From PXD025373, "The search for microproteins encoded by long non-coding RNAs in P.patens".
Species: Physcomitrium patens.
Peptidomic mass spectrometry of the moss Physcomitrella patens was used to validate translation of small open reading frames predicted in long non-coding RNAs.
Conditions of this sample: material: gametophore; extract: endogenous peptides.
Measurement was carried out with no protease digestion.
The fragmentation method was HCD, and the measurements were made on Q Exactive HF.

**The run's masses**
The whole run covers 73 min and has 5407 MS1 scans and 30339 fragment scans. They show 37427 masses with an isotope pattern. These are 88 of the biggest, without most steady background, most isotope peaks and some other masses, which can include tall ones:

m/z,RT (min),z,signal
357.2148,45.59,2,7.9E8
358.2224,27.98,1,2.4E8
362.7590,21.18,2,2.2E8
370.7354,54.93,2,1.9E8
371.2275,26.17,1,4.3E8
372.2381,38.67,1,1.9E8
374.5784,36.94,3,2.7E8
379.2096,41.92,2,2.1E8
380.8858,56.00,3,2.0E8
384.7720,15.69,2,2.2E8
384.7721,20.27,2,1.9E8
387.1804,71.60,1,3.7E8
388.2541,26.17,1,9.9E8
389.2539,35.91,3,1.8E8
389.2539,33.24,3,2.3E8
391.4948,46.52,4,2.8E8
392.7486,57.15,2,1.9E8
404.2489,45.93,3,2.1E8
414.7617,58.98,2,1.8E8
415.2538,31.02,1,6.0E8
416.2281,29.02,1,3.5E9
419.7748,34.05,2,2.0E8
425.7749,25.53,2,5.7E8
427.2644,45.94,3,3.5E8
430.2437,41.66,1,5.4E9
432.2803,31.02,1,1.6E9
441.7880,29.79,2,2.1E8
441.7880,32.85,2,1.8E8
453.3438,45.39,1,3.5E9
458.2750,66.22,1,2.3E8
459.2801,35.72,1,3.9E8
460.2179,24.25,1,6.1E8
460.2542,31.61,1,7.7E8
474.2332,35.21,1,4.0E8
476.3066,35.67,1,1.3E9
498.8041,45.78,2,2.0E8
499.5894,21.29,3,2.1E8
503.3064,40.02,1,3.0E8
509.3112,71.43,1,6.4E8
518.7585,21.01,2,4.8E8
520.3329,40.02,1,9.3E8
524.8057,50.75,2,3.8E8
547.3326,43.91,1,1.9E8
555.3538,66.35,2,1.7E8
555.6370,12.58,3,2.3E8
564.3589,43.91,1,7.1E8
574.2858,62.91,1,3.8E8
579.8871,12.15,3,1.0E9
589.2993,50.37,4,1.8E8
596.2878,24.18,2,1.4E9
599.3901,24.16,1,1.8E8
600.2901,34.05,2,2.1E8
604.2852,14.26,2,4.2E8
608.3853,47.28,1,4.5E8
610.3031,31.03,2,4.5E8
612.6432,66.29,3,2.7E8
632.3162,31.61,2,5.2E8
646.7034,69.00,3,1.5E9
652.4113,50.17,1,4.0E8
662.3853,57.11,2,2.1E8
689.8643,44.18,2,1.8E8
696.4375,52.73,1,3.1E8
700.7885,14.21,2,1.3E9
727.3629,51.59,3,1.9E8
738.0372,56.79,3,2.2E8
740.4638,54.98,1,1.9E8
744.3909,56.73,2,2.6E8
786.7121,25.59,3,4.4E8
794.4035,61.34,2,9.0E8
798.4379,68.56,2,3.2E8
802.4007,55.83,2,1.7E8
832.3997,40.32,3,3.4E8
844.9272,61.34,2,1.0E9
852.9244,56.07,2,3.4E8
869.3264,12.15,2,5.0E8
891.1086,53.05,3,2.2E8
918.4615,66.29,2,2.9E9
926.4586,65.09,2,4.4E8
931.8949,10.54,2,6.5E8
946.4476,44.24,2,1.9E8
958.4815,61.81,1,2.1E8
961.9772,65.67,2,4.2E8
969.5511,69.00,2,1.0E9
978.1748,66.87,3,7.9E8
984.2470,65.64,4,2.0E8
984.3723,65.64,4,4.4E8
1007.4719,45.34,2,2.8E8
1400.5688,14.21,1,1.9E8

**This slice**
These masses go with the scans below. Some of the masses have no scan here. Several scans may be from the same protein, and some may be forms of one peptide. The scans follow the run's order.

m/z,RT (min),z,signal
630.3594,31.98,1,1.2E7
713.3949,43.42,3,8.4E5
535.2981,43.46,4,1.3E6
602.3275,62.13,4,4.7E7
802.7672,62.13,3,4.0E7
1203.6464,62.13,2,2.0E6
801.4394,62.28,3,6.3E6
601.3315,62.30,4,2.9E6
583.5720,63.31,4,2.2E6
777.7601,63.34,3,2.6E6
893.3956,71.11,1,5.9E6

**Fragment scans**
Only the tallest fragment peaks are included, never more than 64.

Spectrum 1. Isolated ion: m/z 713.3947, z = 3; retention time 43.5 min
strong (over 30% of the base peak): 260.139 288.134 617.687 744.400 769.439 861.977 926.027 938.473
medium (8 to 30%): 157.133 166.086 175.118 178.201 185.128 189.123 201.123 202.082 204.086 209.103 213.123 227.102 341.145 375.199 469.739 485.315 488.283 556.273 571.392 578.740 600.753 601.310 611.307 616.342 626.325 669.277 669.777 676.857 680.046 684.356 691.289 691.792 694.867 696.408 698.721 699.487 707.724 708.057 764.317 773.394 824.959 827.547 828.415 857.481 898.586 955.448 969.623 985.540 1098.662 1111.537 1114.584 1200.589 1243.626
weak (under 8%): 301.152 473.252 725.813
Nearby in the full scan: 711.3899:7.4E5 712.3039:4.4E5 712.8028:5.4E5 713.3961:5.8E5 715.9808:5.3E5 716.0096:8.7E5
Likeliest peptide: TWKGQPENVEAAQKALLVR
Conf.: firm
Source protein: a variant or close relative of Fructose-bisphosphate aldolase (LOC112274252, A0A2K1IRE6)
Peak assignments:
175.118: y1
260.139: a2
288.134: b2
341.145: internal-PEN
473.252: b4
485.315: y9²⁺
571.392: y5
601.310: b5
617.687: y17³⁺
699.487: y6
707.724: prec-NH3³⁺
708.057: prec-NH3³⁺ iso1
769.439: y14²⁺
824.959: y15-NH3²⁺
827.547: y7
861.977: y16²⁺
898.586: y8
926.027: y17²⁺
969.623: y9
1098.662: y10

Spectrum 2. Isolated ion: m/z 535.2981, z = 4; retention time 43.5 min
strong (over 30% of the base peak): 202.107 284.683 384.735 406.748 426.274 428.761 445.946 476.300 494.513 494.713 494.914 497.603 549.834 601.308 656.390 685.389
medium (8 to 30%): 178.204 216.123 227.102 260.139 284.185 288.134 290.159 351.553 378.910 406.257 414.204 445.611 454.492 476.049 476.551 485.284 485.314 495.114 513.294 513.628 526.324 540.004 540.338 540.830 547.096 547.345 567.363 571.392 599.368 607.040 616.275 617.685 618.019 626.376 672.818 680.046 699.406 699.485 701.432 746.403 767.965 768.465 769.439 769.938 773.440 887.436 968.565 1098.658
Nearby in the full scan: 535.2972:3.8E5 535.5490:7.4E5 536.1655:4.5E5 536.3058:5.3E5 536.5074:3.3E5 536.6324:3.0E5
Same neutral mass as scan 1, at another charge and at about the same time. Recurring here: that scan's b2, b5, y5, y6, y9²⁺, y10, y14²⁺ and y17³⁺.
Likeliest peptide: TWKGQPENVEAAQKALLVR
Conf.: good
Source protein: a variant or close relative of Fructose-bisphosphate aldolase (LOC112274252, A0A2K1IRE6)
Peak assignments:
260.139: a2
288.134: b2
414.204: b7²⁺
485.314: y9²⁺
513.294: y14³⁺
513.628: y14³⁺ iso1
540.830: y10-H2O²⁺
549.834: y10²⁺
571.392: y5
599.368: y11²⁺
601.308: b5
617.685: y17³⁺
618.019: y17³⁺ iso1
656.390: y12²⁺
699.485: y6
769.439: y14²⁺
769.938: y14²⁺ iso1
1098.658: y10

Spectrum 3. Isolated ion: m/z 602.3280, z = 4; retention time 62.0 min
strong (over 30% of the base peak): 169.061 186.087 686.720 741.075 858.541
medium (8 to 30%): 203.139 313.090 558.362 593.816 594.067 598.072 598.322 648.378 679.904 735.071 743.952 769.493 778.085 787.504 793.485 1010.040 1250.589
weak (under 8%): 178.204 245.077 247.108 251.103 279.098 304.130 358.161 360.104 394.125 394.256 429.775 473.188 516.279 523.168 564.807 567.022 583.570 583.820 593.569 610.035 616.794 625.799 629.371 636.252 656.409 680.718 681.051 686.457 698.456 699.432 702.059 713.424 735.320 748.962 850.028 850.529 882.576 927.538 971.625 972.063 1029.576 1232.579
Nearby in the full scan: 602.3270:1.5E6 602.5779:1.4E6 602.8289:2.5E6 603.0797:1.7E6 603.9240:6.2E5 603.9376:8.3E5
Likeliest peptide: GQYDDELVKTANTIATKGKGILA
Conf.: firm
Source protein: a variant or close relative of Fructose-bisphosphate aldolase (LOC112274252, A0A2K1IRE6)
Peak assignments:
169.061: b2-NH3
186.087: b2
203.139: y2
245.077: internal-DE
251.103: internal-YD-CO
279.098: internal-YD
358.161: internal-DEL
360.104: internal-DDE
394.125: internal-YDD
394.256: y8²⁺
429.775: y9²⁺
473.188: internal-DDEL
523.168: internal-YDDE
558.362: y6
567.022: y17³⁺
598.072: prec-NH3⁴⁺
598.322: prec-NH3⁴⁺ iso1
610.035: y18³⁺
648.378: y19³⁺
679.904: y14²⁺
686.457: y7
686.720: y20³⁺
741.075: y21³⁺
743.952: y15²⁺
769.493: y8-H2O
787.504: y8
793.485: y16²⁺
850.028: y17²⁺
850.529: y17²⁺ iso1
858.541: y9
971.625: y10
972.063: y19²⁺
1029.576: y20²⁺

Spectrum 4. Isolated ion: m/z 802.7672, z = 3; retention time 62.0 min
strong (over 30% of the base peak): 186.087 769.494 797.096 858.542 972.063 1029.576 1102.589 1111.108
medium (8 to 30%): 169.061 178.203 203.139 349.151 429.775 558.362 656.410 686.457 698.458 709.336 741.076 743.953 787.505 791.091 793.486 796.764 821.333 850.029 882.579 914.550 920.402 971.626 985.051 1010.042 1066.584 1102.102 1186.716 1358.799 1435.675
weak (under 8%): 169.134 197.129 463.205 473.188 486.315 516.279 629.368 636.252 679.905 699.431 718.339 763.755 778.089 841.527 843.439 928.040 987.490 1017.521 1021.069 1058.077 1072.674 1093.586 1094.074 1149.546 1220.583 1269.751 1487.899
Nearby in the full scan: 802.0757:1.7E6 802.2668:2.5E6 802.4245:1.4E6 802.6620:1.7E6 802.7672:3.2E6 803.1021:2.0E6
The same neutral mass as scan 3, in a different charge state and at about the same time. The peaks in common include that scan's y10, y14²⁺, y15²⁺, y16²⁺, y17²⁺, y19²⁺, y20²⁺ and y21³⁺.
Likeliest peptide: GQYDDELVKTANTIATKGKGILA
Conf.: firm
Source protein: a variant or close relative of Fructose-bisphosphate aldolase (LOC112274252, A0A2K1IRE6)
Peak assignments:
169.061: b2-NH3
186.087: b2
203.139: y2
349.151: b3
429.775: y9²⁺
473.188: internal-DDEL
486.315: y10²⁺
558.362: y6
679.905: y14²⁺
686.457: y7
709.336: b13-H2O²⁺
718.339: b13²⁺
741.076: y21³⁺
743.953: y15²⁺
769.494: y8-H2O
787.505: y8
793.486: y16²⁺
796.764: prec-H2O³⁺
797.096: prec-NH3³⁺
821.333: b7
850.029: y17²⁺
858.542: y9
914.550: y18²⁺
920.402: b8
971.626: y10
972.063: y19²⁺
1017.521: b19²⁺
1021.069: y20-NH3²⁺
1029.576: y20²⁺
1072.674: y11
1093.586: b21-H2O²⁺
1094.074: b21-NH3²⁺
1102.102: y21-H2O²⁺
1102.589: b21²⁺
1111.108: y21²⁺
1149.546: b10
1186.716: y12
1220.583: b11
1358.799: y14
1435.675: b13

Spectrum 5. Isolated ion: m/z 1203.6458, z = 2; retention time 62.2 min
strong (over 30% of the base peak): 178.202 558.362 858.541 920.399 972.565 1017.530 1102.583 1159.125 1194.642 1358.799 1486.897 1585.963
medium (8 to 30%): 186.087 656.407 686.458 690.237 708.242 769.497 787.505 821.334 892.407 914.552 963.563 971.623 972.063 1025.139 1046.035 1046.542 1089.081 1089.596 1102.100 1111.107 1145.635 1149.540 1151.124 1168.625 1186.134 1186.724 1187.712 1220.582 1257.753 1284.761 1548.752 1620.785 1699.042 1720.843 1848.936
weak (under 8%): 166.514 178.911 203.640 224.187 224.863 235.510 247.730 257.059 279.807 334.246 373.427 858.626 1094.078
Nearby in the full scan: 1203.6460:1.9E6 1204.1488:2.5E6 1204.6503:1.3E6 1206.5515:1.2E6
The same neutral mass as scan 4, in a different charge state and at about the same time. Shared peaks include that scan's y8, y9, y10, y12, y14, y18²⁺, y19²⁺ and y21²⁺.
Likeliest peptide: GQYDDELVKTANTIATKGKGILA
Conf.: firm
Source protein: a variant or close relative of Fructose-bisphosphate aldolase (LOC112274252, A0A2K1IRE6)
Peak assignments:
186.087: b2
558.362: y6
686.458: y7
690.237: b6-H2O
708.242: b6
769.497: y8-H2O
787.505: y8
821.334: b7
858.541: y9
892.407: a8
914.552: y18²⁺
920.399: b8
971.623: y10
972.063: y19²⁺
972.565: y19²⁺ iso1
1017.530: b19²⁺
1046.035: b20²⁺
1046.542: b20²⁺ iso1
1094.078: b21-NH3²⁺
1102.100: y21-H2O²⁺
1102.583: b21²⁺
1111.107: y21²⁺
1149.540: b10
1159.125: b22²⁺
1186.724: y12
1194.642: prec-H2O²⁺
1220.582: b11
1257.753: y13
1358.799: y14
1486.897: y15
1548.752: b14
1585.963: y16
1699.042: y17
1720.843: b16
1848.936: b17

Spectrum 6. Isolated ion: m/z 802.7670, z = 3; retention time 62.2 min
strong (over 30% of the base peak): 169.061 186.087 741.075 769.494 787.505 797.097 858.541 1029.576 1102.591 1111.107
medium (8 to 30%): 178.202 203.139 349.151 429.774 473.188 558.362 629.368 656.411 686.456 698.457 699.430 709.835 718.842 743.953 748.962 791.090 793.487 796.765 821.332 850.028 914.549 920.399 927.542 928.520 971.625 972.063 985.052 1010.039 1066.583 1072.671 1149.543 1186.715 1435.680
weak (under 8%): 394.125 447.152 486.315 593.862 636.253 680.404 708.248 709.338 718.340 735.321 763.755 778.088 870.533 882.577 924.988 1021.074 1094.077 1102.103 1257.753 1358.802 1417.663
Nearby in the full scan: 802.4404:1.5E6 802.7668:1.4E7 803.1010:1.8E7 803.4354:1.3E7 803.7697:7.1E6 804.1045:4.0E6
Same precursor as scan 4 and at about the same time. The peaks in common include that scan's y15²⁺, y16²⁺, y17²⁺, y18²⁺, y19²⁺, y20²⁺, y21²⁺ and y21³⁺.
Likeliest peptide: GQYDDELVKTANTIATKGKGILA
Conf.: firm
Source protein: a variant or close relative of Fructose-bisphosphate aldolase (LOC112274252, A0A2K1IRE6)
Peak assignments:
169.061: b2-NH3
186.087: b2
203.139: y2
349.151: b3
394.125: internal-YDD
429.774: y9²⁺
447.152: b4-NH3
473.188: internal-DDEL
486.315: y10²⁺
558.362: y6
593.862: y12²⁺
686.456: y7
708.248: b6
709.338: b13-H2O²⁺
709.835: b13-H2O²⁺ iso1
718.340: b13²⁺
718.842: b13²⁺ iso1
741.075: y21³⁺
743.953: y15²⁺
769.494: y8-H2O
787.505: y8
793.487: y16²⁺
796.765: prec-H2O³⁺
797.097: prec-NH3³⁺
821.332: b7
850.028: y17²⁺
858.541: y9
914.549: y18²⁺
920.399: b8
971.625: y10
972.063: y19²⁺
1029.576: y20²⁺
1072.671: y11
1094.077: b21-NH3²⁺
1102.103: y21-H2O²⁺
1102.591: b21²⁺
1111.107: y21²⁺
1149.543: b10
1186.715: y12
1257.753: y13
1358.802: y14
1417.663: b13-H2O
1435.680: b13

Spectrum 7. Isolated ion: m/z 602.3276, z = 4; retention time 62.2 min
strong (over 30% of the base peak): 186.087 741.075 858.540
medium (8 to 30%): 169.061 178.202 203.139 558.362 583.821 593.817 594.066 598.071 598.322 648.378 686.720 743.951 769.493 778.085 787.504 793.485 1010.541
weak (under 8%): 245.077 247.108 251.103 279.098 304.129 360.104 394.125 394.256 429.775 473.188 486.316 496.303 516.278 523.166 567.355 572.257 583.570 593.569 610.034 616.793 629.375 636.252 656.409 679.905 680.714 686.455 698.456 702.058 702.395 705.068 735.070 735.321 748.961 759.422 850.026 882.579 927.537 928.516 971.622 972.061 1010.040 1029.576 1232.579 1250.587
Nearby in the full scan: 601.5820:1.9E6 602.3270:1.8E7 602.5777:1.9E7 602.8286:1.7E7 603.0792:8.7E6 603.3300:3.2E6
The same neutral mass as scan 4, in a different charge state and at about the same time. Recurring here: scan 4's y10²⁺, y14²⁺, y15²⁺, y16²⁺, y17²⁺, y19²⁺, y20²⁺ and y21³⁺.
Likeliest peptide: GQYDDELVKTANTIATKGKGILA
Conf.: firm
Source protein: a variant or close relative of Fructose-bisphosphate aldolase (LOC112274252, A0A2K1IRE6)
Peak assignments:
169.061: b2-NH3
186.087: b2
203.139: y2
245.077: internal-DE
251.103: internal-YD-CO
279.098: internal-YD
360.104: internal-DDE
394.125: internal-YDD
394.256: y8²⁺
429.775: y9²⁺
473.188: internal-DDEL
486.316: y10²⁺
496.303: y15³⁺
523.166: internal-YDDE
558.362: y6
598.071: prec-NH3⁴⁺
598.322: prec-NH3⁴⁺ iso1
610.034: y18³⁺
629.375: y13²⁺
648.378: y19³⁺
679.905: y14²⁺
686.455: y7
686.720: y20³⁺
741.075: y21³⁺
743.951: y15²⁺
769.493: y8-H2O
787.504: y8
793.485: y16²⁺
850.026: y17²⁺
858.540: y9
971.622: y10
972.061: y19²⁺
1029.576: y20²⁺

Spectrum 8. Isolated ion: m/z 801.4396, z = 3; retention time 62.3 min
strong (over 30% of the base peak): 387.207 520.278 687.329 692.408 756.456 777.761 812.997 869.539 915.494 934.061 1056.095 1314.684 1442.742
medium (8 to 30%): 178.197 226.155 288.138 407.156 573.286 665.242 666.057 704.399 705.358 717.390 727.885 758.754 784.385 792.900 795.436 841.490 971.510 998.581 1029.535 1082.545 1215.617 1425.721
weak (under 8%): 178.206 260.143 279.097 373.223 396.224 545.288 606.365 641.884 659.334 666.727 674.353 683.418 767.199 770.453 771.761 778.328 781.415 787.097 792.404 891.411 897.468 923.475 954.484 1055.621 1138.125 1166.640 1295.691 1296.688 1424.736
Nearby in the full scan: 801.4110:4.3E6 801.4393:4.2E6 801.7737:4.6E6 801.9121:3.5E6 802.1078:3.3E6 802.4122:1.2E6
Likeliest peptide: AGYDEELIKTARTIASPGRGILA
Conf.: firm
Source protein: a variant or close relative of Fructose-bisphosphate aldolase (LOC112274252, A0A2K1IRE6)
Peak assignments:
407.156: b4
606.365: y12²⁺
641.884: y13²⁺
665.242: b6
674.353: b12²⁺
683.418: y7
692.408: y14²⁺
704.399: y20³⁺
756.456: y15²⁺
758.754: y21³⁺
770.453: y8
777.761: y22³⁺
778.328: b7
781.415: b14²⁺
795.436: prec-H2O³⁺
812.997: y16²⁺
841.490: y9
869.539: y17²⁺
891.411: b8
934.061: y18²⁺
998.581: y19²⁺
1055.621: y11
1056.095: y20²⁺

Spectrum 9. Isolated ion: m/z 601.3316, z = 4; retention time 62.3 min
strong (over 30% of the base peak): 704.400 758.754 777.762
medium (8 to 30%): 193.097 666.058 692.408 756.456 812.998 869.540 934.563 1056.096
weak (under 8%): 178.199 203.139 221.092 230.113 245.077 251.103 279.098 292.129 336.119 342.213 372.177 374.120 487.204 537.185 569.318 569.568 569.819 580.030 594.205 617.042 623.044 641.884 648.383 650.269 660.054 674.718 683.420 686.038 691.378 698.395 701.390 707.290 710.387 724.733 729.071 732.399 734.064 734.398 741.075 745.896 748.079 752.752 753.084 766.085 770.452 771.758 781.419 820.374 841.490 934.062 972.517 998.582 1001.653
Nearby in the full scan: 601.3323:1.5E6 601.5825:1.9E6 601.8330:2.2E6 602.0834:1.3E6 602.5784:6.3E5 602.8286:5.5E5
The same neutral mass as scan 8, in a different charge state and at about the same time. Recurring here: scan 8's y16²⁺, y17²⁺, y18²⁺, y19²⁺, y20²⁺, y20³⁺, y21³⁺ and y22³⁺.
Likeliest peptide: AGYDEELIKTARTIASPGRGILA
Conf.: firm
Source protein: a variant or close relative of Fructose-bisphosphate aldolase (LOC112274252, A0A2K1IRE6)
Peak assignments:
193.097: internal-GY-CO
203.139: y2
221.092: internal-GY
245.077: internal-DE
251.103: internal-YD-CO
279.098: internal-YD
292.129: b3
336.119: internal-GYD
342.213: y7²⁺
372.177: internal-EEL
374.120: internal-DEE
487.204: internal-DEEL
537.185: internal-YDEE
569.318: y21⁴⁺
569.568: y21⁴⁺ iso1
569.819: y21⁴⁺ iso2
580.030: y17³⁺
623.044: y18³⁺
641.884: y13²⁺
666.058: y19³⁺
683.420: y7
692.408: y14²⁺
704.400: y20³⁺
734.064: b21³⁺
734.398: b21³⁺ iso1
756.456: y15²⁺
758.754: y21³⁺
770.452: y8
771.758: b22³⁺
777.762: y22³⁺
781.419: b14²⁺
812.998: y16²⁺
841.490: y9
869.540: y17²⁺
934.062: y18²⁺
934.563: y18²⁺ iso1
998.582: y19²⁺
1056.096: y20²⁺

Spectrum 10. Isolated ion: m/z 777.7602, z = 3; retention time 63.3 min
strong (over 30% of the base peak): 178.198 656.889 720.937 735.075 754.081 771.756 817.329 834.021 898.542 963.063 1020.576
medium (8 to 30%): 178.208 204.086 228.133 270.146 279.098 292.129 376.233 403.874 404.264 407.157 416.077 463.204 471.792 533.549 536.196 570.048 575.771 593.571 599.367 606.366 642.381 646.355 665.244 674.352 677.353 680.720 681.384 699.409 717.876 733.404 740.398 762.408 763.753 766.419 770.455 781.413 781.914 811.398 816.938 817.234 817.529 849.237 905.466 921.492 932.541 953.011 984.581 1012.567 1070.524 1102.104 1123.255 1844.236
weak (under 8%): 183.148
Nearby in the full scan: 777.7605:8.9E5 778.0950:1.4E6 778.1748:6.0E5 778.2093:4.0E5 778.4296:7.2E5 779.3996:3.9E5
Against scan 8, this peptide measures about 71.04 Da lighter. Recurring here: that scan's b4, b6, b12²⁺ and b14²⁺. Moved by the same mass, divided by the ion's charge: scan 8's y8 to 699.409 (y7 here), y9 to 770.455 (y8 here), y11 to 984.581 (y10 here), y13²⁺ to 606.366 (y12²⁺ here), y14²⁺ to 656.889 (y13²⁺ here).
Likeliest peptide: AGYDEELIKTARTIASPGRGIL
Conf.: firm
Source protein: a variant or close relative of Fructose-bisphosphate aldolase (LOC112274252, A0A2K1IRE6)
Peak assignments:
279.098: internal-YD
292.129: b3
407.157: b4
536.196: b5
606.366: y12²⁺
656.889: y13²⁺
665.244: b6
674.352: b12²⁺
680.720: y19³⁺
699.409: y7
720.937: y14²⁺
735.075: y20³⁺
754.081: y21³⁺
770.455: y8
771.756: prec-H2O³⁺
781.413: b14²⁺
781.914: b14²⁺ iso1
816.938: b15²⁺
834.021: y16²⁺
898.542: y17²⁺
963.063: y18²⁺
984.581: y10
1020.576: y19²⁺
1102.104: y20²⁺

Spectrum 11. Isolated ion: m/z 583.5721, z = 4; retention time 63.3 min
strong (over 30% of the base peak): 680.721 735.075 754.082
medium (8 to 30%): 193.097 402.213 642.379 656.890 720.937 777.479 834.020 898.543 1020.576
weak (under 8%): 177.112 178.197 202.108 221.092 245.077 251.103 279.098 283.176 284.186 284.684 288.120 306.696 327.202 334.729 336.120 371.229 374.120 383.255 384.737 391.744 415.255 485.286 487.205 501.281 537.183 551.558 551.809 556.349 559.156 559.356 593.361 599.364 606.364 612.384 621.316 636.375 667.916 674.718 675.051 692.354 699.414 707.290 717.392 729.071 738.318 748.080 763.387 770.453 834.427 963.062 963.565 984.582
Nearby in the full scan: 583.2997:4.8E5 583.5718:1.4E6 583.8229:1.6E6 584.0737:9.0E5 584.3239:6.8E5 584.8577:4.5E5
The same neutral mass as scan 10, at another charge and at about the same time. Shared peaks include that scan's y14²⁺, y16²⁺, y17²⁺, y18²⁺, y19²⁺, y19³⁺, y20³⁺ and y21³⁺.
Likeliest peptide: AGYDEELIKTARTIASPGRGIL
Conf.: firm
Source protein: a variant or close relative of Fructose-bisphosphate aldolase (LOC112274252, A0A2K1IRE6)
Peak assignments:
193.097: internal-GY-CO
221.092: internal-GY
245.077: internal-DE
251.103: internal-YD-CO
279.098: internal-YD
306.696: y6²⁺
336.120: internal-GYD
374.120: internal-DEE
487.205: internal-DEEL
537.183: internal-YDEE
551.558: y20⁴⁺
551.809: y20⁴⁺ iso1
556.349: y16³⁺
599.364: y17³⁺
606.364: y12²⁺
612.384: y6
642.379: y18³⁺
656.890: y13²⁺
680.721: y19³⁺
699.414: y7
720.937: y14²⁺
735.075: y20³⁺
754.082: y21³⁺
770.453: y8
777.479: y15²⁺
834.020: y16²⁺
898.543: y17²⁺
963.062: y18²⁺
963.565: y18²⁺ iso1
984.582: y10
1020.576: y19²⁺

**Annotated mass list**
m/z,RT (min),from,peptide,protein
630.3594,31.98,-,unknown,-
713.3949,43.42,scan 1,TWKGQPENVEAAQKALLVR,a variant or close relative of Fructose-bisphosphate aldolase (A0A2K1IRE6)
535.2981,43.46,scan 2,TWKGQPENVEAAQKALLVR,a variant or close relative of Fructose-bisphosphate aldolase (A0A2K1IRE6)
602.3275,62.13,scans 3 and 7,GQYDDELVKTANTIATKGKGILA,a variant or close relative of Fructose-bisphosphate aldolase (A0A2K1IRE6)
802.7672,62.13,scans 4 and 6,GQYDDELVKTANTIATKGKGILA,a variant or close relative of Fructose-bisphosphate aldolase (A0A2K1IRE6)
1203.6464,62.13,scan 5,GQYDDELVKTANTIATKGKGILA,a variant or close relative of Fructose-bisphosphate aldolase (A0A2K1IRE6)
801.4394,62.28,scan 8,AGYDEELIKTARTIASPGRGILA,a variant or close relative of Fructose-bisphosphate aldolase (A0A2K1IRE6)
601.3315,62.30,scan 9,AGYDEELIKTARTIASPGRGILA,a variant or close relative of Fructose-bisphosphate aldolase (A0A2K1IRE6)
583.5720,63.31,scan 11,AGYDEELIKTARTIASPGRGIL,a variant or close relative of Fructose-bisphosphate aldolase (A0A2K1IRE6)
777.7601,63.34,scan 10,AGYDEELIKTARTIASPGRGIL,a variant or close relative of Fructose-bisphosphate aldolase (A0A2K1IRE6)
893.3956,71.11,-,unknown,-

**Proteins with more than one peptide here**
- Scans 1, 2, 3, 4, 5, 6, 7, 8, 9, 10 and 11: 4 peptides of Fructose-bisphosphate aldolase (LOC112274252, A0A2K1IRE6) or of its close relatives.